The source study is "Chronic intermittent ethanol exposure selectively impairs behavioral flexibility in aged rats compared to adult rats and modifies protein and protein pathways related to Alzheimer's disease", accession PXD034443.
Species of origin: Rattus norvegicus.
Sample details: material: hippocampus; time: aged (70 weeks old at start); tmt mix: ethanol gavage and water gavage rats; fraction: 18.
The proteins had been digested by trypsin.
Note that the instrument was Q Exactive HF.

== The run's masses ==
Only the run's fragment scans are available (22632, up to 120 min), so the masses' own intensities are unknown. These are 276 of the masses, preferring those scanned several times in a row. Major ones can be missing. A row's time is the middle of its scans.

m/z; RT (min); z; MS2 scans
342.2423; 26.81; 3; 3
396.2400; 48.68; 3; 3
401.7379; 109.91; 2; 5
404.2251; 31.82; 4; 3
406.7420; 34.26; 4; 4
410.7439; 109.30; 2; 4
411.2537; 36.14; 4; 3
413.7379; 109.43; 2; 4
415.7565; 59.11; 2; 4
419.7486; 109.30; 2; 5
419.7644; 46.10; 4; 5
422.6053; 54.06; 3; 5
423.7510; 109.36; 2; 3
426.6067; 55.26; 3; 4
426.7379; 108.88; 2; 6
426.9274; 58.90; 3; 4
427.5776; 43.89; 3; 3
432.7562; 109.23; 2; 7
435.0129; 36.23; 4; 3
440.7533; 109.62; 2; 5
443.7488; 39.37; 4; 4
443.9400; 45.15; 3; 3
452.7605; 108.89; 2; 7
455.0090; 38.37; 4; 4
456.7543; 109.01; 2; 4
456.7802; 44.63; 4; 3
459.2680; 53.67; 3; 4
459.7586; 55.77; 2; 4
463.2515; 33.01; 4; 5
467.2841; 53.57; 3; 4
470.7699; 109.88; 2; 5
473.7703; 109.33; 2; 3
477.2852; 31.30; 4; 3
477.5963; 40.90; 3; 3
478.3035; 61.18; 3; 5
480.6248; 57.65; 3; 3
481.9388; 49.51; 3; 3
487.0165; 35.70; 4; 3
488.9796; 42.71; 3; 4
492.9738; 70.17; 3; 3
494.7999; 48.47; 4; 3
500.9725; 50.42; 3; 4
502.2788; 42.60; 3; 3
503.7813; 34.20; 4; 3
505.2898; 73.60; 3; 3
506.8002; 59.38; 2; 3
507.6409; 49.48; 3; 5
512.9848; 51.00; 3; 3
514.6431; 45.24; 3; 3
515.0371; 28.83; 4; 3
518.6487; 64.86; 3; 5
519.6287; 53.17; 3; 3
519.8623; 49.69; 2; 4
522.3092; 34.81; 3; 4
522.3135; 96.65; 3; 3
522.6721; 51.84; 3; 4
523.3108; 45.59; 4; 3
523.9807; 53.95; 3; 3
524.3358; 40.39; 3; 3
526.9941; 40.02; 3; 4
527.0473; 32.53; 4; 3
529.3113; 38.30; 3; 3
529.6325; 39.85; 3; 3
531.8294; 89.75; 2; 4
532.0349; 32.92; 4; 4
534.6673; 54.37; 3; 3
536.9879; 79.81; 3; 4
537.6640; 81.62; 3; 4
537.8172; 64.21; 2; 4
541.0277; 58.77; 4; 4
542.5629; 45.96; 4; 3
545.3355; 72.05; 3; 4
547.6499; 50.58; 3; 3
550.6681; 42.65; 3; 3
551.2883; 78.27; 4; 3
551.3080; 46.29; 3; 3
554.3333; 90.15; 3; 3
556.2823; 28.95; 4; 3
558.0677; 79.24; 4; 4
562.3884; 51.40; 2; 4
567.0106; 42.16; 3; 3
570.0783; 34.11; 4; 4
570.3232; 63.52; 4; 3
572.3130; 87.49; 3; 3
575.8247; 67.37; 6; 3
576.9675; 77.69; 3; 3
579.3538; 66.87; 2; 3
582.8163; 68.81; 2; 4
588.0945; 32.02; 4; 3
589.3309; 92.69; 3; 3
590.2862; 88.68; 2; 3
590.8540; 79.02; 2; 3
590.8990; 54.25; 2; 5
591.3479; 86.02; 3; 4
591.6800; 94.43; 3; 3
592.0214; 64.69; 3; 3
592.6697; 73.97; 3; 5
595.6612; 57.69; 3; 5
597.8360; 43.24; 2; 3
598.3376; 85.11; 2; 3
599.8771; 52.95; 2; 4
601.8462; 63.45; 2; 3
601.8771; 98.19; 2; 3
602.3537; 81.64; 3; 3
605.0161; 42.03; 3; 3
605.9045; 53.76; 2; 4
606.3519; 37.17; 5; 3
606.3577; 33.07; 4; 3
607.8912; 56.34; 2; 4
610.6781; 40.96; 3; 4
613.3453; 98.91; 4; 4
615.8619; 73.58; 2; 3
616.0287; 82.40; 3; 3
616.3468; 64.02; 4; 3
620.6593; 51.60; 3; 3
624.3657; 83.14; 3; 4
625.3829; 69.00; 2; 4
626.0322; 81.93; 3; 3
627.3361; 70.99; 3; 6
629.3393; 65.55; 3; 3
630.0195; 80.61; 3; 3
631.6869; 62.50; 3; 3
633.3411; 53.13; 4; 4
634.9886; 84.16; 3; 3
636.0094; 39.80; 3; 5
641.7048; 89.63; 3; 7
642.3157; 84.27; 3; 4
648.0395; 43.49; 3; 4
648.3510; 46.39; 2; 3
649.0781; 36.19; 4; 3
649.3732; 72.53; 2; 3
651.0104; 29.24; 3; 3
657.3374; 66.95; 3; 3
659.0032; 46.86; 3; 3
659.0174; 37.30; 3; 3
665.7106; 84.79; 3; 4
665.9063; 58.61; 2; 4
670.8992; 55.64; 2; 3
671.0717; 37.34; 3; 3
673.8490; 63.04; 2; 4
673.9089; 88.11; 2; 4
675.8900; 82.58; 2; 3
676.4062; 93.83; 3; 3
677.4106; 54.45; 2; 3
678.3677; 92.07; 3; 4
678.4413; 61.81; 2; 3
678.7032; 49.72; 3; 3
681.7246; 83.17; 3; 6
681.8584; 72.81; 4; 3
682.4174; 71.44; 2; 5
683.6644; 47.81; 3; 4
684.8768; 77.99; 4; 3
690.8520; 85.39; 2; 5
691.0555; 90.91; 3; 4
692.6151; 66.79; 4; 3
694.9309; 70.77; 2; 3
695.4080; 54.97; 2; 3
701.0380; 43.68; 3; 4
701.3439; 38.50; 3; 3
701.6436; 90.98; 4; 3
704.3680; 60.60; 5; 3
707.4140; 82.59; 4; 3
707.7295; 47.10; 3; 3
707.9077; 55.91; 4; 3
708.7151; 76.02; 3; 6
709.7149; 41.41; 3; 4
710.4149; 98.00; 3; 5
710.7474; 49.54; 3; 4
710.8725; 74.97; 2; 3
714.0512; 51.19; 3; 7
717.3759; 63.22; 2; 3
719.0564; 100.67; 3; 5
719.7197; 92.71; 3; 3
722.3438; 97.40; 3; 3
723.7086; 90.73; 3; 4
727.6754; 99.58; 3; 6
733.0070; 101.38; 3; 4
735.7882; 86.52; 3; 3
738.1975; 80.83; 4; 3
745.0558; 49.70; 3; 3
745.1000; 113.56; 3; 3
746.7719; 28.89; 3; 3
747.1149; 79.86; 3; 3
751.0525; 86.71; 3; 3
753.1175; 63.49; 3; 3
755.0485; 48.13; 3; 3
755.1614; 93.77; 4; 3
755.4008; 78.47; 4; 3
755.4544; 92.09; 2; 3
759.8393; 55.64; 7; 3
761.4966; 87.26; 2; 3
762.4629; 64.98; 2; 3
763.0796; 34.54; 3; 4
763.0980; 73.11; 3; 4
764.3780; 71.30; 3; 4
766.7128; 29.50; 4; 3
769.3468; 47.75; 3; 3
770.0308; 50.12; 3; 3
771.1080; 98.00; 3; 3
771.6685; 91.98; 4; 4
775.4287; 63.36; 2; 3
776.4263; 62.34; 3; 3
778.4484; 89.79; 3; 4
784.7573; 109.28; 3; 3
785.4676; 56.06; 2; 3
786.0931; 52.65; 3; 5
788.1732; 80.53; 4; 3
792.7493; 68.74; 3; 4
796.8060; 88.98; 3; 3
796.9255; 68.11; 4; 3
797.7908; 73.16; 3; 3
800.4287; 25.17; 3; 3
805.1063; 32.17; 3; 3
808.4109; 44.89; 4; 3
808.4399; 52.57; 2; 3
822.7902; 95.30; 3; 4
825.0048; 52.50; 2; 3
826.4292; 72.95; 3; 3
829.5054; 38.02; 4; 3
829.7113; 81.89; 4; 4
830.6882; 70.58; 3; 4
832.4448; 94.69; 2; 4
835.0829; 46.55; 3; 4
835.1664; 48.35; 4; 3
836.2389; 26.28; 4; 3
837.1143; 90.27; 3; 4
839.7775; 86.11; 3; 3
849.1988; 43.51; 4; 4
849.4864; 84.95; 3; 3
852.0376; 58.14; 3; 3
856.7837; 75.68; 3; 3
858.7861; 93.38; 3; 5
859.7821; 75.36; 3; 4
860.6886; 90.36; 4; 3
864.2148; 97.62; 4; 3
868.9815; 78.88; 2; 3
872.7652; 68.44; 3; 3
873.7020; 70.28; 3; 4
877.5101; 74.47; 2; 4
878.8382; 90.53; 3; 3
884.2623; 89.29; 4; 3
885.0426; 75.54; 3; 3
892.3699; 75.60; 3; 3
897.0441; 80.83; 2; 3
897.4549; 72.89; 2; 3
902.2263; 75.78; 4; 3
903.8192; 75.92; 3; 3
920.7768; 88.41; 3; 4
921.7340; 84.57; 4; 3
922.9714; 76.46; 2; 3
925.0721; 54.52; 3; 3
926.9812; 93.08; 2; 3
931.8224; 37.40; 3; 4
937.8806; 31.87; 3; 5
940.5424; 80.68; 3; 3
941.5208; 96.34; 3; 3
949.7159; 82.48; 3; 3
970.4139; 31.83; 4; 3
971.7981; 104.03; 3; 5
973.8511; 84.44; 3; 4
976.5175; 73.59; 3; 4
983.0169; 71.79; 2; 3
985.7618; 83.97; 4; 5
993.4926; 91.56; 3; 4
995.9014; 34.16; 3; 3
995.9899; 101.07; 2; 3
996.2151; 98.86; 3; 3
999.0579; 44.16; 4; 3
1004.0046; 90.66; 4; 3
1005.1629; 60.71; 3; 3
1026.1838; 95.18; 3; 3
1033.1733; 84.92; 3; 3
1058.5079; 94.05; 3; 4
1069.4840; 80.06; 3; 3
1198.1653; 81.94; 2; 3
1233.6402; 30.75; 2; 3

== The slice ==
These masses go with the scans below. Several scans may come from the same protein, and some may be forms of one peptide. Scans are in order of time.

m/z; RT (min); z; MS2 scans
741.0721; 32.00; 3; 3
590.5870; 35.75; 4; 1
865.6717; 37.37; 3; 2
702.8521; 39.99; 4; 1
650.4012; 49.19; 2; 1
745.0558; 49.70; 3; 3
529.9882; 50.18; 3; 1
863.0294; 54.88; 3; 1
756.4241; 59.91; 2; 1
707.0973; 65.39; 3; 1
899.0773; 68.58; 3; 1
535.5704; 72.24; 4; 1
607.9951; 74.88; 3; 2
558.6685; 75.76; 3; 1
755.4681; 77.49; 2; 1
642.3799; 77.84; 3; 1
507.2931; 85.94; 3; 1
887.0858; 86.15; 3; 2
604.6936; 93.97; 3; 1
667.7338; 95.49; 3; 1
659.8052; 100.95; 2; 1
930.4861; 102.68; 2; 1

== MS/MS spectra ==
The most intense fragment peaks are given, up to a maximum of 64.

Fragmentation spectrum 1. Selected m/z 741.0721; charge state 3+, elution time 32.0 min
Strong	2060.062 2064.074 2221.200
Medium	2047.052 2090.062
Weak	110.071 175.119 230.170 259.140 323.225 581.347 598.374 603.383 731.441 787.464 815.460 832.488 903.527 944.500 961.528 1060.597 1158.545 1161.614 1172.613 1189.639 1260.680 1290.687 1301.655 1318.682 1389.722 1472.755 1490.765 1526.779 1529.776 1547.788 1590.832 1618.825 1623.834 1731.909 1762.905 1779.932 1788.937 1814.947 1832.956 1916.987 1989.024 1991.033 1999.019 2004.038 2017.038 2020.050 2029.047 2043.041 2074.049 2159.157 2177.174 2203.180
Peaks accounted for: {"y(1)": 175.119, "y(5)": 603.383, "y(7)": 731.441, "y(9)": 903.527, "y(11)": 1161.614, "y(12)": 1260.680, "y(14)": 1526.779, "y(15)": 1623.834, "y(16)": 1779.932, "b(2)": 598.374, "b(4)": 832.488, "b(5)": 961.528, "b(6)": 1060.597, "b(7)": 1189.639, "b(8)": 1318.682, "b(9)": 1389.722, "b(10)": 1490.765, "b(11)": 1547.788, "b(12)": 1618.825, "b(13)": 1731.909, "b(14)": 1832.956, "y(2)-NH3": 259.140, "y(16)-NH3": 1762.905, "b(2)-NH3": 581.347, "b(4)-NH3": 815.460, "b(5)-NH3": 944.500, "b(7)-NH3": 1172.613, "b(8)-NH3": 1301.655, "b(10)-H2O": 1472.755, "b(11)-H2O": 1529.776, "b(14)-H2O": 1814.947, "a(8)": 1290.687, "a(12)": 1590.832, "precursor": 2221.200, "immonium H": 110.071}
Peptide call: (+304.21)-HRPHEVEEATGALTLTR
Confidence: almost certain, 99%
Other contenders: -
Source protein: Arf-GAP with coiled-coil, ANK repeat and PH domain-containing protein (Acap3, A0A8I6A5L6)

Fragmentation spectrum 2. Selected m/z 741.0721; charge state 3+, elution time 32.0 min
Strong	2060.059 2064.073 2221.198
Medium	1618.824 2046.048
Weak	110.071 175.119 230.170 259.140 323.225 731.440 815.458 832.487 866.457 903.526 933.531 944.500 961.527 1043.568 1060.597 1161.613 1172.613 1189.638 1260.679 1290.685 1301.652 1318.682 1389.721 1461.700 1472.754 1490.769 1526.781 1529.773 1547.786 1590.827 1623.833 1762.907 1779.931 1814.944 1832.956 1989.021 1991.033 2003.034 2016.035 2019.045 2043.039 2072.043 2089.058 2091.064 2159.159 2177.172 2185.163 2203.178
The same precursor as scan 1 and at about the same time. Recurring here: that scan's y(1), y(7), y(9), y(11), y(12), y(14), y(15) and y(16).
Peaks accounted for: {"y(1)": 175.119, "y(7)": 731.440, "y(9)": 903.526, "y(11)": 1161.613, "y(12)": 1260.679, "y(14)": 1526.781, "y(15)": 1623.833, "y(16)": 1779.931, "b(4)": 832.487, "b(5)": 961.527, "b(6)": 1060.597, "b(7)": 1189.638, "b(8)": 1318.682, "b(9)": 1389.721, "b(10)": 1490.769, "b(11)": 1547.786, "b(12)": 1618.824, "b(13)++": 866.457, "b(14)": 1832.956, "y(2)-NH3": 259.140, "y(16)-NH3": 1762.907, "b(4)-NH3": 815.458, "b(5)-NH3": 944.500, "b(6)-NH3": 1043.568, "b(7)-NH3": 1172.613, "b(8)-NH3": 1301.652, "b(10)-H2O": 1472.754, "b(11)-H2O": 1529.773, "b(14)-H2O": 1814.944, "a(5)": 933.531, "a(8)": 1290.685, "a(12)": 1590.827, "precursor": 2221.198, "immonium H": 110.071}
Peptide call: (+304.21)-HRPHEVEEATGALTLTR
Confidence: almost certain, 99%
Other contenders: -
Source protein: Arf-GAP with coiled-coil, ANK repeat and PH domain-containing protein (Acap3, A0A8I6A5L6)

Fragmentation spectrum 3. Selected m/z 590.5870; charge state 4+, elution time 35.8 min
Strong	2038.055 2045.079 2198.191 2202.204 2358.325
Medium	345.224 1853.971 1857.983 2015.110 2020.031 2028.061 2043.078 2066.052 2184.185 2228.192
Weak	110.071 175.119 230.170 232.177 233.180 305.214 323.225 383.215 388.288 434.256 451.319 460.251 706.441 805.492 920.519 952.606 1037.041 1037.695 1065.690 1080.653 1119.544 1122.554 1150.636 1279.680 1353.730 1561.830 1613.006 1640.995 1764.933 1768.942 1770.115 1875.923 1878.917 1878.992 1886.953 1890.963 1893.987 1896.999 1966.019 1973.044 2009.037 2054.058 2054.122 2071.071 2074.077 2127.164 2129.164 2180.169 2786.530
Peaks accounted for: {"y(1)": 175.119, "y(3)": 345.224, "y(4)": 460.251, "y(7)": 1150.636, "y(8)": 1279.680, "b(1)": 434.256, "b(4)": 1080.653, "b(9)": 2015.110, "tag ion": 305.214}
Peptide call: (+304.21)-EK(+304.21)VDEK(+304.21)EEDIGR
Confidence: highly likely, 90%
Other contenders: -
Source protein: R3H domain and coiled-coil containing 1 (R3hcc1, F1LZB0)

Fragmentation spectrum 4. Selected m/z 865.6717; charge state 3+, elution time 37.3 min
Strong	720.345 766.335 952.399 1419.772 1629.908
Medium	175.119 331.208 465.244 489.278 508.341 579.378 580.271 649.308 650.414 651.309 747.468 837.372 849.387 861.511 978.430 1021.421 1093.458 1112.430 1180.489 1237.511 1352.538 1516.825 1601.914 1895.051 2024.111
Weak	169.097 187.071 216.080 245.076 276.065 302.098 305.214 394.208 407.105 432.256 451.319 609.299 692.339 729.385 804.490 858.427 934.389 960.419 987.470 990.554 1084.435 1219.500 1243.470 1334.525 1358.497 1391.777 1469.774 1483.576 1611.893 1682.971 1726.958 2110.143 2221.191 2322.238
Peaks accounted for: {"y(1)": 175.119, "y(3)": 331.208, "y(4)": 432.256, "y(5)": 489.278, "y(6)": 649.308, "y(7)": 720.345, "y(8)": 849.387, "y(9)": 978.430, "y(10)": 1093.458, "y(11)": 1180.489, "y(12)": 1237.511, "y(13)": 1352.538, "y(14)": 1483.576, "b(1)": 465.244, "b(2)": 580.271, "b(3)": 651.309, "b(4)": 766.335, "b(5)": 837.372, "b(6)": 952.399, "b(7)": 1112.430, "b(8)": 1243.470, "b(9)": 1358.497, "y(9)-H2O": 960.419, "y(12)-H2O": 1219.500, "y(13)-H2O": 1334.525, "b(6)-H2O": 934.389, "a(7)": 1084.435, "int(DA)": 187.071, "int(DE)": 245.076, "int(DC(+57.02))": 276.065, "int(DAD)": 302.098, "int(DC(+57.02)M)": 407.105, "tag ion": 305.214}
Peptide call: (+304.21)-C(+57.02)DADADC(+57.02)MDGSDEEAC(+57.02)GTGVR
Confidence: almost certain, 99%
Other contenders: -
Source protein: Prolow-density lipoprotein receptor-related protein 1 (Lrp1, G3V928)
Probably co-isolated: (+304.21)-TEGHEEK(+304.21)PLPPAQSQTQEGGPAAGK(+304.21) (4+), giving y(1) 451.319, y(2) 508.341, y(3) 579.378, y(4) 650.414, b(4) 729.385, y(5) 747.468, y(6) 804.490, b(5) 858.427, y(7) 861.511, b(6) 987.470, y(8) 990.554, b(7) 1419.772, b(8) 1516.825, b(9) 1629.908, b(10) 1726.958, b(12) 1895.051, b(14) 2110.143

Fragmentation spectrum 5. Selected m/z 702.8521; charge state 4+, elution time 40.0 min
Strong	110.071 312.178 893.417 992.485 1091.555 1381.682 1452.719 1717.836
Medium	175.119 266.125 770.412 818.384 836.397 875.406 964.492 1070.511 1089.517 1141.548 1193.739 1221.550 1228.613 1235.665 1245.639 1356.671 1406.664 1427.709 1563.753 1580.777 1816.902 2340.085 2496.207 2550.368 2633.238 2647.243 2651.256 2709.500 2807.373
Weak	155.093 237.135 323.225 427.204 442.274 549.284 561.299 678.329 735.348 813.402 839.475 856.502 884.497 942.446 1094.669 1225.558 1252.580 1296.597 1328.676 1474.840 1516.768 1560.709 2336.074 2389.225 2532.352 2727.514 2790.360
Peaks accounted for: none
Peptide call: unassigned

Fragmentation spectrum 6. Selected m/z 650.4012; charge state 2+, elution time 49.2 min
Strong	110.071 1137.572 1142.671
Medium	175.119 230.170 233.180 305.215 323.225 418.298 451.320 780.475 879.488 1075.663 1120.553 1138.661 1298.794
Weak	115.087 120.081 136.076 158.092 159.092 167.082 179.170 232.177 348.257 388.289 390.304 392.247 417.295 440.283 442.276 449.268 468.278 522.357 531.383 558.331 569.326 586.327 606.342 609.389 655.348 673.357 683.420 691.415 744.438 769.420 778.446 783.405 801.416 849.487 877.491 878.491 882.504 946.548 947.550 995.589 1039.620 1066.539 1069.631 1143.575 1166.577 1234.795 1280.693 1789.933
Peaks accounted for: none
Peptide call: unassigned

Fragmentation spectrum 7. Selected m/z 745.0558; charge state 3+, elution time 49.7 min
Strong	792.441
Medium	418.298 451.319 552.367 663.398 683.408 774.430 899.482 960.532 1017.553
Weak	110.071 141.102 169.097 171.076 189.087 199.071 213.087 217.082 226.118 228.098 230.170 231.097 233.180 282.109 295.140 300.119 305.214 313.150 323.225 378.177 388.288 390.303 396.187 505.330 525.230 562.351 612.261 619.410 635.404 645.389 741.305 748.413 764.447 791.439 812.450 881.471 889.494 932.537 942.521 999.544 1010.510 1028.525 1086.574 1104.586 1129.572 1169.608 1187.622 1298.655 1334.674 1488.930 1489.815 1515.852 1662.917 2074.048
Peaks accounted for: {"y(1)": 451.319, "y(2)": 552.367, "y(3)": 683.408, "y(4)": 812.450, "y(5)": 899.482, "y(6)": 1028.525, "y(7)": 1129.572, "b(1)": 418.298, "b(2)": 505.330, "b(3)": 562.351, "b(4)": 663.398, "b(5)": 792.441, "b(6)": 889.494, "b(7)": 960.532, "b(8)": 1017.553, "b(9)": 1104.586, "b(11)": 1334.674, "y(5)-H2O": 881.471, "y(6)-H2O": 1010.510, "b(4)-H2O": 645.389, "b(5)-H2O": 774.430, "b(7)-H2O": 942.521, "b(8)-H2O": 999.544, "b(9)-H2O": 1086.574, "b(10)-H2O": 1187.622, "a(1)": 390.303, "a(4)": 635.404, "a(5)": 764.447, "a(7)": 932.537, "int(PA-CO)": 141.102, "int(PA)": 169.097, "int(ST-H2O)": 171.076, "int(ST)": 189.087, "int(ES-H2O)": 199.071, "int(TE-H2O)": 213.087, "int(ES)": 217.082, "int(PAG)": 226.118, "int(TE)": 231.097, "int(PAGS)": 313.150, "tag ion": 305.214}
Peptide call: (+304.21)-ISGTEPAGSTESEMTK(+304.21)
Confidence: almost certain, 99%
Other contenders: -
Source protein: Anillin, actin binding protein (Anln, A0A8I6AE50)

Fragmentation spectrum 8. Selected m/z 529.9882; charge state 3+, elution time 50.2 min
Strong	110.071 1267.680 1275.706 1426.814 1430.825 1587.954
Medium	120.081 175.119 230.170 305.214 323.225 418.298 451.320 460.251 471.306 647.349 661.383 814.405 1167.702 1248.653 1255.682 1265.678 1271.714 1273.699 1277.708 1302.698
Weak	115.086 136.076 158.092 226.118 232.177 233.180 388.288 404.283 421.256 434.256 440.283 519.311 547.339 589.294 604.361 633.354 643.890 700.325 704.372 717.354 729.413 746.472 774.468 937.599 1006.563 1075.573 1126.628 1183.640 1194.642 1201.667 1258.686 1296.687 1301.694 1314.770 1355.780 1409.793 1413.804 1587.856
Peaks accounted for: {"y(1)": 175.119, "y(3)": 421.256, "y(5)": 647.349, "y(6)": 704.372, "b(3)++": 471.306, "b(5)": 1167.702, "b(6)": 1314.770, "y(1)-NH3": 158.092, "precursor": 1587.954, "immonium F": 120.081, "tag ion": 305.214}
Peptide call: (+304.21)-FK(+304.21)GPEFVR
Confidence: highly likely, 90%
Other contenders: -
Source protein: Arsenite-resistance protein 2 (Srrt, A0A8I6AM26)

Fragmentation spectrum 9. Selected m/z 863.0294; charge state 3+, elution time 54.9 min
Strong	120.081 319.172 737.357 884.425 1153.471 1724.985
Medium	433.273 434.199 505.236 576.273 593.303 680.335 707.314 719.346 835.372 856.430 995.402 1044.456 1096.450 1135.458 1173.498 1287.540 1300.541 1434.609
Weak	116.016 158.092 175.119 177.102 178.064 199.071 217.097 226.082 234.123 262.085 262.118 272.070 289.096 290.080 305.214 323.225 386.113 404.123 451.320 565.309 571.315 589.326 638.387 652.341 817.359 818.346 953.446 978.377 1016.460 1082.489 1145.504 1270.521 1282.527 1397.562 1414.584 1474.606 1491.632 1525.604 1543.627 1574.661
Peaks accounted for: {"y(1)": 175.119, "y(3)": 319.172, "y(4)": 434.199, "y(5)": 505.236, "y(6)": 576.273, "y(7)": 707.314, "y(8)": 835.372, "y(9)": 995.402, "y(10)": 1096.450, "y(11)": 1153.471, "y(12)": 1300.541, "y(13)": 1414.584, "y(14)": 1543.627, "b(1)": 433.273, "b(2)": 593.303, "b(3)": 680.335, "b(4)": 737.357, "b(5)": 884.425, "b(6)": 1044.456, "b(7)": 1173.498, "b(8)": 1287.540, "b(9)": 1434.609, "b(10)": 1491.632, "y(1)-NH3": 158.092, "y(8)-H2O": 817.359, "y(8)-NH3": 818.346, "y(9)-NH3": 978.377, "y(11)-H2O": 1135.458, "y(12)-H2O": 1282.527, "y(13)-NH3": 1397.562, "y(14)-H2O": 1525.604, "b(4)-H2O": 719.346, "b(8)-NH3": 1270.521, "b(10)-NH3": 1474.606, "b(11)-H2O": 1574.661, "a(2)": 565.309, "a(3)": 652.341, "a(5)": 856.430, "a(6)": 1016.460, "a(7)": 1145.504, "int(NF-CO)": 234.123, "int(TC(+57.02))": 262.085, "int(NF)": 262.118, "int(C(+57.02)E-H2O)": 272.070, "int(C(+57.02)Q)": 289.096, "int(C(+57.02)E)": 290.080, "int(C(+57.02)EN-H2O)": 386.113, "int(C(+57.02)EN)": 404.123, "immonium F": 120.081, "tag ion": 305.214}
Peptide call: (+304.21)-QC(+57.02)SGFC(+57.02)ENFGTC(+57.02)QMAADGSR
Confidence: almost certain, 99%
Other contenders: -
Source protein: Prolow-density lipoprotein receptor-related protein 1 (Lrp1, G3V928)

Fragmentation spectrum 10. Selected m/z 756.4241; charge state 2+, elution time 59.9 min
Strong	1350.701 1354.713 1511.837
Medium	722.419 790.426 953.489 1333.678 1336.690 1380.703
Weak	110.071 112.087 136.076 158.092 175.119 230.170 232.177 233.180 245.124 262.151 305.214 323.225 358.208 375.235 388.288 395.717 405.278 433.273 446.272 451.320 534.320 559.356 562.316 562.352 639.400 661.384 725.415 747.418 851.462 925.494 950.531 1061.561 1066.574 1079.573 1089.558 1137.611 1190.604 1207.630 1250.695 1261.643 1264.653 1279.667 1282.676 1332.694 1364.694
Peaks accounted for: {"y(1)": 175.119, "y(2)": 262.151, "y(3)": 375.235, "y(4)": 446.272, "y(5)": 559.356, "y(6)": 722.419, "y(7)": 851.462, "y(8)": 950.531, "y(9)": 1079.573, "b(1)": 433.273, "b(2)": 562.316, "b(3)": 661.384, "b(4)": 790.426, "b(5)": 953.489, "b(6)": 1066.574, "b(7)": 1137.611, "b(8)": 1250.695, "y(1)-NH3": 158.092, "y(2)-NH3": 245.124, "y(3)-NH3": 358.208, "y(9)-H2O": 1061.561, "a(1)": 405.278, "a(2)": 534.320, "a(5)": 925.494, "precursor-H2O++": 747.418, "precursor": 1511.837, "immonium R-NH3": 112.087, "immonium Y": 136.076, "tag ion": 305.214}
Peptide call: (+304.21)-QEVEYIALSR
Confidence: almost certain, 99%
Other contenders: -
Source protein: von Willebrand factor A domain-containing protein 8 (Vwa8, A0A0G2K3W1)

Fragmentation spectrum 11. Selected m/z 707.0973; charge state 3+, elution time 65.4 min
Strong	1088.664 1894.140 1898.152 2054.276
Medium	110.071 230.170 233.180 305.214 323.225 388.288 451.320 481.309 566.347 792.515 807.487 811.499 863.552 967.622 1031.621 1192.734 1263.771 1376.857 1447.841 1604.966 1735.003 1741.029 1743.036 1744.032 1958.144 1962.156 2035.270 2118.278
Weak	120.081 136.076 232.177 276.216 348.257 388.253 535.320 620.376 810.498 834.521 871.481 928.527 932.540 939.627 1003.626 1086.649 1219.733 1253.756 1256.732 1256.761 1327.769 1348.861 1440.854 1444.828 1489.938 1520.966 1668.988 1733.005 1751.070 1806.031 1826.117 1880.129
Peaks accounted for: {"y(1)": 451.320, "y(2)": 566.347, "y(4)": 792.515, "y(5)": 863.552, "y(7)": 1088.664, "y(8)": 1520.966, "y(9)++": 834.521, "b(3)": 1031.621, "b(5)": 1256.732, "b(6)": 1327.769, "b(7)": 1440.854, "y(4)-NH3++": 388.253, "b(2)-CH4SO": 535.320, "b(3)-CH4SO": 967.622, "b(5)-CH4SO": 1192.734, "b(6)-CH4SO": 1263.771, "b(7)-CH4SO": 1376.857, "b(8)-CH4SO": 1489.938, "b(9)-CH4SO": 1604.966, "a(3)": 1003.626, "immonium F": 120.081, "tag ion": 305.214}
Peptide call: (+304.21)-M(+15.99)FK(+304.21)PQALLDK(+304.21)
Confidence: almost certain, 99%
Other contenders: -
Source protein: FERM domain containing kindlin 2 (Fermt2, A0A8I6G699)

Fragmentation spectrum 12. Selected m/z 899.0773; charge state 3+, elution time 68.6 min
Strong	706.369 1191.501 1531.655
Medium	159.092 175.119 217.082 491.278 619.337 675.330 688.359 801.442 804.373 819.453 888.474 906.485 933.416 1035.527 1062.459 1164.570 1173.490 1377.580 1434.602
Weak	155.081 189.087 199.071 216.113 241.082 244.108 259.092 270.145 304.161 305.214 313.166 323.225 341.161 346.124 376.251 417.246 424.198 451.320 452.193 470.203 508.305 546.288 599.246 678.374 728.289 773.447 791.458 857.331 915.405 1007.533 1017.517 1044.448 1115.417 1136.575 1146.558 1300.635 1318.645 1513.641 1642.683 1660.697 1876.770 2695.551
Peaks accounted for: {"y(1)": 175.119, "y(2)": 304.161, "y(3)": 417.246, "y(4)": 546.288, "y(5)": 675.330, "y(6)": 804.373, "y(7)": 933.416, "y(8)": 1062.459, "y(9)": 1191.501, "y(10)": 1377.580, "y(11)": 1434.602, "y(12)": 1531.655, "y(13)": 1660.697, "y(15)": 1876.770, "b(1)": 376.251, "b(2)": 491.278, "b(3)": 619.337, "b(4)": 706.369, "b(5)": 819.453, "b(6)": 906.485, "b(7)": 1035.527, "b(8)": 1164.570, "b(10)": 1318.645, "y(7)-H2O": 915.405, "y(8)-H2O": 1044.448, "y(9)-H2O": 1173.490, "y(12)-H2O": 1513.641, "y(13)-H2O": 1642.683, "b(4)-H2O": 688.359, "b(5)-H2O": 801.442, "b(6)-H2O": 888.474, "b(7)-H2O": 1017.517, "b(8)-H2O": 1146.558, "b(10)-H2O": 1300.635, "a(4)": 678.374, "a(5)": 791.458, "a(7)": 1007.533, "a(8)": 1136.575, "int(PG)": 155.081, "int(SE-CO)": 189.087, "int(SE-H2O)": 199.071, "int(GW-CO)": 216.113, "int(SE)": 217.082, "int(EE-H2O)": 241.082, "int(GW)": 244.108, "int(EE)": 259.092, "int(PGW)": 341.161, "int(SEE)": 346.124, "int(EPGW)": 470.203, "int(PGWEE)": 599.246, "int(PGWEEE)": 728.289, "immonium W": 159.092, "tag ion": 305.214}
Peptide call: (+304.21)-ADQSISEEPGWEEEEEELER
Confidence: almost certain, 99%
Other contenders: -
Source protein: BSD domain containing 1 (Bsdc1, A0A8I6AS17)

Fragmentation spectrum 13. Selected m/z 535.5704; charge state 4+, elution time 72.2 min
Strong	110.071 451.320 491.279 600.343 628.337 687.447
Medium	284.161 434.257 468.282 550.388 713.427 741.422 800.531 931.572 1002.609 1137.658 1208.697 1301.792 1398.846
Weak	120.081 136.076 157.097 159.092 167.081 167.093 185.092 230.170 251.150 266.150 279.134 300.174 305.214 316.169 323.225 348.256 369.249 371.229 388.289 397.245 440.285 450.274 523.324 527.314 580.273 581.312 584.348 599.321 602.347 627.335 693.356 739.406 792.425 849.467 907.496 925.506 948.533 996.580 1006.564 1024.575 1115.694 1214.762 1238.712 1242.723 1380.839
Peaks accounted for: {"y(1)": 451.320, "y(2)": 550.388, "y(3)": 687.447, "y(4)": 800.531, "y(5)": 931.572, "y(6)": 1002.609, "y(7)": 1115.694, "y(8)": 1214.762, "y(9)": 1301.792, "y(10)": 1398.846, "b(1)": 434.257, "b(2)": 491.279, "b(3)": 628.337, "b(4)": 741.422, "b(6)": 925.506, "b(7)": 1024.575, "b(8)": 1137.658, "b(9)": 1208.697, "y(10)-H2O": 1380.839, "b(6)-H2O": 907.496, "b(7)-H2O": 1006.564, "a(3)": 600.343, "a(4)": 713.427, "a(7)": 996.580, "int(PS-CO)": 157.097, "int(PS-H2O)": 167.081, "int(PS)": 185.092, "int(HL)": 251.150, "int(PSV-H2O)": 266.150, "int(PSV)": 284.161, "int(LAM)": 316.169, "int(SVLA)": 371.229, "int(LPSV)": 397.245, "int(PSVLA)": 468.282, "int(PSVLAM)": 599.321, "immonium H": 110.071, "tag ion": 305.214}
Peptide call: (+304.21)-EGHLPSVLAMIHVK(+304.21)
Confidence: almost certain, 99%
Other contenders: -
Source protein: Large neutral amino acids transporter small subunit 2 (Slc7a8, Q9WVR6)

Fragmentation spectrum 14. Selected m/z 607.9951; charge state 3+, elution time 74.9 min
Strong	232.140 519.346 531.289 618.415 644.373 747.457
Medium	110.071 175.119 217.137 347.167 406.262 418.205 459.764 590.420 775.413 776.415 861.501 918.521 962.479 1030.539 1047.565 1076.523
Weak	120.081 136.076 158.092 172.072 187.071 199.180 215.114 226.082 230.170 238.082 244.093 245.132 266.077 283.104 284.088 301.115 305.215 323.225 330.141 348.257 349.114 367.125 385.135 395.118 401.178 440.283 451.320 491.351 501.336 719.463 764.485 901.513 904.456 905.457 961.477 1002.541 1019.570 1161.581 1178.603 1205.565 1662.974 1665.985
Peaks accounted for: {"y(1)": 175.119, "y(2)": 232.140, "y(3)": 347.167, "y(4)": 418.205, "y(5)": 531.289, "y(6)": 644.373, "y(7)": 775.413, "y(8)": 904.456, "y(9)": 961.477, "b(1)": 406.262, "b(2)": 519.346, "b(3)": 618.415, "b(4)": 747.457, "b(5)": 861.501, "b(6)": 918.521, "b(7)": 1047.565, "b(8)": 1178.603, "y(1)-NH3": 158.092, "y(2)-NH3": 215.114, "y(3)-NH3": 330.141, "y(4)-NH3": 401.178, "b(2)-H2O": 501.336, "b(7)-NH3": 1030.539, "b(8)-NH3": 1161.581, "a(2)": 491.351, "a(3)": 590.420, "a(4)": 719.463, "a(7)": 1019.570, "int(NG)": 172.072, "int(GE)": 187.071, "int(MI-CO)": 217.137, "int(EN-H2O)": 226.082, "int(EN)": 244.093, "int(MI)": 245.132, "int(ENG-H2O)": 283.104, "int(ENG)": 301.115, "tag ion": 305.215}
Peptide call: (+304.21)-TLVENGEMILADGR
Confidence: almost certain, 99%
Other contenders: -
Source protein: von Willebrand factor A domain-containing protein 8 (Vwa8, A0A0G2K3W1)

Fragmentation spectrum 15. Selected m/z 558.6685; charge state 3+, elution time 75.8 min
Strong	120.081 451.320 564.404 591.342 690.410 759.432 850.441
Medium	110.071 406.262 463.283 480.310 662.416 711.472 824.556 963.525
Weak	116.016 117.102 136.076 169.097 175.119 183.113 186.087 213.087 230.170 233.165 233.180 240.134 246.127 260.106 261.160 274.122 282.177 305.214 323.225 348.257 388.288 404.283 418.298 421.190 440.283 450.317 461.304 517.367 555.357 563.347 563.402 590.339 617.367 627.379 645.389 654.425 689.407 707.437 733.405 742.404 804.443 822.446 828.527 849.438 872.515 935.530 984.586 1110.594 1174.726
Peaks accounted for: {"y(1)": 451.320, "y(2)": 564.404, "y(3)": 711.472, "y(4)": 824.556, "y(5)": 984.586, "b(1)": 406.262, "b(2)": 463.283, "b(3)": 591.342, "b(4)": 690.410, "b(5)": 850.441, "b(6)": 963.525, "b(7)": 1110.594, "a(3)": 563.347, "a(4)": 662.416, "a(5)": 822.446, "a(6)": 935.530, "int(GQ)": 186.087, "int(LF-CO)": 233.165, "int(C(+57.02)L-CO)": 246.127, "int(VC(+57.02))": 260.106, "int(LF)": 261.160, "int(C(+57.02)L)": 274.122, "int(C(+57.02)LF)": 421.190, "immonium F": 120.081, "tag ion": 305.214}
Peptide call: (+304.21)-TGQVC(+57.02)LFLK(+304.21)
Confidence: almost certain, 99%
Other contenders: -
Source protein: Arf-GAP with coiled-coil, ANK repeat and PH domain-containing protein (Acap3, A0A8I6A5L6)

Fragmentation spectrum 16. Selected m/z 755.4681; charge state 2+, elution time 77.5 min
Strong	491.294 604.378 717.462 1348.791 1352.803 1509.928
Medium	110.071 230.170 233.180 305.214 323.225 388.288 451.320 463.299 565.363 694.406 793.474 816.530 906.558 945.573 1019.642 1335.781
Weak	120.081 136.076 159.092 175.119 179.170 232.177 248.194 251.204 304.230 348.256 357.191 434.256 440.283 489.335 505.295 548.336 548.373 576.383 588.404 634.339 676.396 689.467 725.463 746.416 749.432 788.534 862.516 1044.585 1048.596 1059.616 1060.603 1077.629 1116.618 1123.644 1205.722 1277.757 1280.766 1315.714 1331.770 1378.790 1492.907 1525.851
Peaks accounted for: {"y(1)": 451.320, "y(2)": 565.363, "y(3)": 694.406, "y(4)": 793.474, "y(5)": 906.558, "y(6)": 1019.642, "b(1)": 491.294, "b(2)": 604.378, "b(3)": 717.462, "b(4)": 816.530, "b(5)": 945.573, "b(6)": 1059.616, "y(2)-NH3": 548.336, "y(3)-H2O": 676.396, "a(1)": 463.299, "a(2)": 576.383, "a(3)": 689.467, "a(4)": 788.534, "precursor": 1509.928, "immonium W": 159.092, "tag ion": 305.214}
Peptide call: (+304.21)-WLLVENK(+304.21)
Confidence: almost certain, 99%
Other contenders: -
Source protein: von Willebrand factor A domain-containing protein 8 (Vwa8, A0A0G2K3W1)

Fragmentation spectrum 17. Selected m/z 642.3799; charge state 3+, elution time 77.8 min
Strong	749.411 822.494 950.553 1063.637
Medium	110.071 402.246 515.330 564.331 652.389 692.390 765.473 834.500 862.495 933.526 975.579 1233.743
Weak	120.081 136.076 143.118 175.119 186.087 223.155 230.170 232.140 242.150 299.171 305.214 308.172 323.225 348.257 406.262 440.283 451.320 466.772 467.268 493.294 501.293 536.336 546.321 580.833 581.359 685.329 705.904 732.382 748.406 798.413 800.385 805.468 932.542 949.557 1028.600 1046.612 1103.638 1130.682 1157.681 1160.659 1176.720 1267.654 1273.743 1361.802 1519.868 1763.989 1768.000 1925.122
Peaks accounted for: {"y(1)": 175.119, "y(2)": 232.140, "y(4)": 402.246, "y(5)": 515.330, "y(6)": 652.389, "y(7)": 765.473, "y(8)": 822.494, "y(9)": 950.553, "y(10)": 1063.637, "y(11)": 1176.720, "y(12)": 1233.743, "y(13)": 1361.802, "y(15)": 1519.868, "b(1)": 406.262, "b(2)": 493.294, "b(3)": 564.331, "b(4)": 692.390, "b(5)": 749.411, "b(6)": 862.495, "b(7)": 975.579, "b(8)": 1103.638, "b(9)": 1160.659, "b(10)": 1273.743, "b(11)++": 705.904, "y(8)-NH3": 805.468, "y(9)-NH3": 933.526, "y(9)-NH3++": 467.268, "y(10)-NH3": 1046.612, "b(3)-H2O": 546.321, "b(5)-NH3": 732.382, "a(3)": 536.336, "a(6)": 834.500, "precursor": 1925.122, "int(QG)": 186.087, "int(LQ)": 242.150, "int(QGI)": 299.171, "int(GLH)": 308.172, "immonium H": 110.071, "tag ion": 305.214}
Peptide call: (+304.21)-TSAQGILQGLHLGLGR
Confidence: almost certain, 99%
Other contenders: -
Source protein: Major facilitator superfamily domain-containing protein 6 (Mfsd6, A6INV8)

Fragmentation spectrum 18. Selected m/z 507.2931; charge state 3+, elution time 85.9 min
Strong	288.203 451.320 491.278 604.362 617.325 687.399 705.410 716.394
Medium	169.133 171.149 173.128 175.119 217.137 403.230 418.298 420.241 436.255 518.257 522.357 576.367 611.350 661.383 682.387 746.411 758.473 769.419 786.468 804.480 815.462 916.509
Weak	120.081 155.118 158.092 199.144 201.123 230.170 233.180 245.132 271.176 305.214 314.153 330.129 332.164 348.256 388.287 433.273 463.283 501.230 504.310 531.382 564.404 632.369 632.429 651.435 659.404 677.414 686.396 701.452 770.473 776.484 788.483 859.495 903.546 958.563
Peaks accounted for: {"y(1)": 175.119, "y(2)": 288.203, "y(3)": 403.230, "y(4)": 518.257, "y(5)": 617.325, "y(6)": 716.394, "y(7)": 815.462, "y(8)": 916.509, "b(1)": 420.241, "b(2)": 491.278, "b(3)": 604.362, "b(4)": 705.410, "b(5)": 804.480, "b(6)": 903.546, "y(1)-NH3": 158.092, "y(2)-NH3": 271.176, "y(4)-NH3": 501.230, "b(4)-H2O": 687.399, "b(5)-H2O": 786.468, "a(2)": 463.283, "a(3)": 576.367, "a(4)": 677.414, "a(5)": 776.484, "int(VV-CO)": 171.149, "int(TV-CO)": 173.128, "int(VV)": 199.144, "int(TV)": 201.123, "int(VDD)": 330.129, "tag ion": 305.214}
Peptide call: (+304.21)-DALTVVVDDLR
Confidence: almost certain, 99%
Other contenders: -
Source protein: Arf-GAP with coiled-coil, ANK repeat and PH domain-containing protein (Acap3, A0A8I6A5L6)

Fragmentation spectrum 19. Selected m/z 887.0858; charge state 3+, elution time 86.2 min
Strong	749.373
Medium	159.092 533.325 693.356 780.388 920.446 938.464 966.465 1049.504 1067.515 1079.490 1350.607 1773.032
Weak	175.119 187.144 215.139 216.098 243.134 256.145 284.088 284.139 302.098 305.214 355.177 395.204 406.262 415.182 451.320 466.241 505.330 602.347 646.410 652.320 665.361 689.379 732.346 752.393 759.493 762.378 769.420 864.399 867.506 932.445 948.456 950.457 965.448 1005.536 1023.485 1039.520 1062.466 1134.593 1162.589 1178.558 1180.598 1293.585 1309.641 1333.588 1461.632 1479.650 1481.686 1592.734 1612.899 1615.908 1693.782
Peaks accounted for: {"y(1)": 175.119, "y(3)": 395.204, "y(4)": 466.241, "y(5)": 652.320, "y(6)": 749.373, "y(7)": 864.399, "y(8)": 965.448, "y(9)": 1079.490, "y(10)": 1178.558, "y(11)": 1293.585, "y(12)": 1350.607, "y(13)": 1479.650, "y(14)": 1592.734, "y(15)": 1693.782, "b(2)": 533.325, "b(3)": 693.356, "b(4)": 780.388, "b(5)": 966.465, "b(6)": 1067.515, "b(7)": 1180.598, "b(8)": 1309.641, "b(10)": 1481.686, "y(6)-NH3": 732.346, "y(9)-NH3": 1062.466, "y(12)-NH3": 1333.588, "y(13)-H2O": 1461.632, "b(4)-H2O": 762.378, "b(5)-H2O": 948.456, "b(6)-H2O": 1049.504, "b(7)-H2O": 1162.589, "a(1)": 406.262, "a(2)": 505.330, "a(3)": 665.361, "a(4)": 752.393, "a(6)": 1039.520, "int(TL-CO)": 187.144, "int(TL)": 215.139, "int(NT)": 216.098, "int(LE)": 243.134, "int(PW-CO)": 256.145, "int(EGD-H2O)": 284.088, "int(PW)": 284.139, "int(EGD)": 302.098, "int(PWA)": 355.177, "int(LEGD)": 415.182, "immonium W": 159.092, "tag ion": 305.214}
Peptide call: (+304.21)-EVC(+57.02)SWTLEGDVNTDPWAGYR
Confidence: almost certain, 99%
Other contenders: -
Source protein: Methionine aminopeptidase (Metap1, D3ZE72)

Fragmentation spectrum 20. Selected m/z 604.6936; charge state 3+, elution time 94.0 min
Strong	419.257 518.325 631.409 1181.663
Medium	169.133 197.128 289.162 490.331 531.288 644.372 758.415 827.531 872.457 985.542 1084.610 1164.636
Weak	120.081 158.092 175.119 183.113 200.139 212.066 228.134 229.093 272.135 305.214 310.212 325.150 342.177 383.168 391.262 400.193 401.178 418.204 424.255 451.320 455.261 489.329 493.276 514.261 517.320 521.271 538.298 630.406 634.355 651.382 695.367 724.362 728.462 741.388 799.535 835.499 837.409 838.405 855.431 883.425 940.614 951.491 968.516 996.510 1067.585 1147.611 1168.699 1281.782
Peaks accounted for: {"y(1)": 175.119, "y(2)": 289.162, "y(3)": 418.204, "y(4)": 531.288, "y(5)": 644.372, "y(6)": 758.415, "y(7)": 872.457, "y(8)": 985.542, "y(8)++": 493.276, "y(9)": 1084.610, "y(10)": 1181.663, "b(1)": 419.257, "b(2)": 518.325, "b(3)": 631.409, "b(4)": 728.462, "b(5)": 827.531, "b(6)": 940.614, "b(8)": 1168.699, "b(9)": 1281.782, "y(1)-NH3": 158.092, "y(2)-NH3": 272.135, "y(3)-H2O": 400.193, "y(3)-NH3": 401.178, "y(4)-NH3": 514.261, "y(6)-NH3": 741.388, "y(7)-NH3": 855.431, "y(8)-NH3": 968.516, "y(9)-NH3": 1067.585, "y(10)-NH3": 1164.636, "a(1)": 391.262, "a(2)": 490.331, "a(5)": 799.535, "int(PV-CO)": 169.133, "int(PV)": 197.128, "int(LN-CO)": 200.139, "int(LN)": 228.134, "int(NN)": 229.093, "int(VLP)": 310.212, "int(LNN)": 342.177, "int(PVLN)": 424.255, "int(LNNL)": 455.261, "int(PVLNN)": 538.298, "int(PVLNNL)": 651.382, "tag ion": 305.214}
Peptide call: (+304.21)-NVLPVLNNLLENR
Confidence: almost certain, 99%
Other contenders: -
Source protein: von Willebrand factor A domain-containing protein 8 (Vwa8, A0A0G2K3W1)

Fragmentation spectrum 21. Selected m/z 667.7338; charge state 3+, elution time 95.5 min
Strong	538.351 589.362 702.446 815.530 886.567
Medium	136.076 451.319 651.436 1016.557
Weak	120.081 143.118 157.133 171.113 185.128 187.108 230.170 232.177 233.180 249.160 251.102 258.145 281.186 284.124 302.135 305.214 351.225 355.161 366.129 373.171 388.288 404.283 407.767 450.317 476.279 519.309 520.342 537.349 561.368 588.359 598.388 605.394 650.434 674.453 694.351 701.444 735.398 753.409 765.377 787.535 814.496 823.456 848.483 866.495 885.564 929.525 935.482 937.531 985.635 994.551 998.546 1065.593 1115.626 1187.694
Peaks accounted for: {"y(1)": 451.319, "y(2)": 538.351, "y(3)": 651.436, "y(4)": 814.496, "y(5)": 929.525, "y(6)": 1016.557, "y(7)": 1115.626, "b(2)": 476.279, "b(3)": 589.362, "b(4)": 702.446, "b(5)": 815.530, "b(6)": 886.567, "b(7)": 985.635, "b(9)": 1187.694, "y(2)-H2O": 520.342, "y(6)-H2O": 998.546, "a(3)": 561.368, "a(4)": 674.453, "a(5)": 787.535, "int(AV-CO)": 143.118, "int(LA-CO)": 157.133, "int(AV)": 171.113, "int(LA)": 185.128, "int(VS)": 187.108, "int(AVS)": 258.145, "int(VSD-H2O)": 284.124, "int(VSD)": 302.135, "int(SDY)": 366.129, "int(AVSD)": 373.171, "immonium Y": 136.076, "tag ion": 305.214}
Peptide call: (+304.21)-GNIILAVSDYISK(+304.21)
Confidence: almost certain, 99%
Other contenders: -
Source protein: Constitutive coactivator of peroxisome proliferator-activated receptor gamma (Fam120b, A0A0G2K8J8)

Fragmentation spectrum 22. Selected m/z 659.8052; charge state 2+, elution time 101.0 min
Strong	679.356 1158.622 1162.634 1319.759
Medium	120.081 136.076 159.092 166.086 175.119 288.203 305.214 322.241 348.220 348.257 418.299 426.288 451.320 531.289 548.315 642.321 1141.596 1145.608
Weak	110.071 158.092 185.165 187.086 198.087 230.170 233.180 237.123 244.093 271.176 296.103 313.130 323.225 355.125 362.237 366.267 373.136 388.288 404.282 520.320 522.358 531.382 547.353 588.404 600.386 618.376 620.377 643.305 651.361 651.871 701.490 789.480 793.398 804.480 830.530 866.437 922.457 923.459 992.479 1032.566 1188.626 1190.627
Peaks accounted for: {"y(1)": 166.086, "y(2)": 237.123, "b(1)": 362.237, "b(2)": 548.315, "b(3)": 679.356, "b(5)": 922.457, "a(2)": 520.320, "a(3)": 651.361, "immonium F": 120.081, "immonium W": 159.092, "tag ion": 305.214}
Peptide call: (+304.21)-GWMWGC(+57.02)AF
Confidence: almost certain, 98%
Other contenders: -
Source protein: Target of rapamycin complex subunit LST8 (Mlst8, Q9Z2K5)

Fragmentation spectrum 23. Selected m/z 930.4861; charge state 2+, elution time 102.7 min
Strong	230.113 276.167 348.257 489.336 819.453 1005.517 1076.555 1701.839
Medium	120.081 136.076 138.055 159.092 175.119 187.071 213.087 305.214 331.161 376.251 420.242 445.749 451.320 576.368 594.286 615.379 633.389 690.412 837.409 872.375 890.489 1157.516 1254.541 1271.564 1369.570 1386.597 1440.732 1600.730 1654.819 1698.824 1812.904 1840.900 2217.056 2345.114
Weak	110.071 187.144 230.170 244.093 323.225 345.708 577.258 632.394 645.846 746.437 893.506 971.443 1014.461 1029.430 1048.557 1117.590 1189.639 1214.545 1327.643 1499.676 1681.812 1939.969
Peaks accounted for: {"y(1)": 175.119, "y(2)": 276.167, "y(11)": 1327.643, "y(12)": 1440.732, "b(1)": 420.242, "b(3)": 632.394, "b(4)": 746.437, "b(5)": 893.506, "immonium F": 120.081, "tag ion": 305.214}
Peptide call: (+304.21)-DLVNFINMFADTR
Confidence: highly likely, 90%
Other contenders: -
Source protein: HECT-type E3 ubiquitin transferase (Hecw1, A6K9C4)

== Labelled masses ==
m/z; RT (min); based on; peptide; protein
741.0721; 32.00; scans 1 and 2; (+304.21)-HRPHEVEEATGALTLTR; Acap3
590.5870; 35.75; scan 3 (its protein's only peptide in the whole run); (+304.21)-EK(+304.21)VDEK(+304.21)EEDIGR; R3hcc1 (rests on one peptide)
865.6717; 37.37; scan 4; (+304.21)-C(+57.02)DADADC(+57.02)MDGSDEEAC(+57.02)GTGVR; Lrp1
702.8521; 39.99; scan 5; unassigned; -
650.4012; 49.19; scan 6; unassigned; -
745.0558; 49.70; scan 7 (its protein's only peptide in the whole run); (+304.21)-ISGTEPAGSTESEMTK(+304.21); Anln (rests on one peptide)
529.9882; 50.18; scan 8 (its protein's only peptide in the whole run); (+304.21)-FK(+304.21)GPEFVR; Srrt (rests on one peptide)
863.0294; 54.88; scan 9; (+304.21)-QC(+57.02)SGFC(+57.02)ENFGTC(+57.02)QMAADGSR; Lrp1
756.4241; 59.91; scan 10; (+304.21)-QEVEYIALSR; Vwa8
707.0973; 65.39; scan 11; (+304.21)-M(+15.99)FK(+304.21)PQALLDK(+304.21); Fermt2
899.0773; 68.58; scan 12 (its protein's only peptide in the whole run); (+304.21)-ADQSISEEPGWEEEEEELER; Bsdc1 (rests on one peptide)
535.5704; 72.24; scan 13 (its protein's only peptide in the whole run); (+304.21)-EGHLPSVLAMIHVK(+304.21); Slc7a8 (rests on one peptide)
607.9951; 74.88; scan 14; (+304.21)-TLVENGEMILADGR; Vwa8
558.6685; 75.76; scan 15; (+304.21)-TGQVC(+57.02)LFLK(+304.21); Acap3
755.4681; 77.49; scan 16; (+304.21)-WLLVENK(+304.21); Vwa8
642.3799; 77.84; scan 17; (+304.21)-TSAQGILQGLHLGLGR; Mfsd6
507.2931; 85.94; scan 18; (+304.21)-DALTVVVDDLR; Acap3
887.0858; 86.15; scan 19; (+304.21)-EVC(+57.02)SWTLEGDVNTDPWAGYR; Metap1
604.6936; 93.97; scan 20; (+304.21)-NVLPVLNNLLENR; Vwa8
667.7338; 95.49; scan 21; (+304.21)-GNIILAVSDYISK(+304.21); Fam120b
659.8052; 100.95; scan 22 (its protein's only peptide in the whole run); (+304.21)-GWMWGC(+57.02)AF; Mlst8 (rests on one peptide)
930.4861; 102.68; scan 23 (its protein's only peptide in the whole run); (+304.21)-DLVNFINMFADTR; Hecw1 (rests on one peptide)

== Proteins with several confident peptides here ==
- Scans 1, 2, 15 and 18: 3 peptides of Arf-GAP with coiled-coil, ANK repeat and PH domain-containing protein (Acap3, A0A8I6A5L6). These scans cover residues 145-161, 306-316 and 747-755 of its 910 residues.
- Scans 4 and 9: 2 peptides of Prolow-density lipoprotein receptor-related protein 1 (Lrp1, G3V928). These scans cover residues 3633-3653 and 4308-4327 of its 4545 residues.
- Scans 10, 14, 16 and 20: 4 peptides of von Willebrand factor A domain-containing protein 8 (Vwa8, A0A0G2K3W1). These scans cover residues 128-137, 183-195, 861-874 and 1279-1285 of its 1905 residues.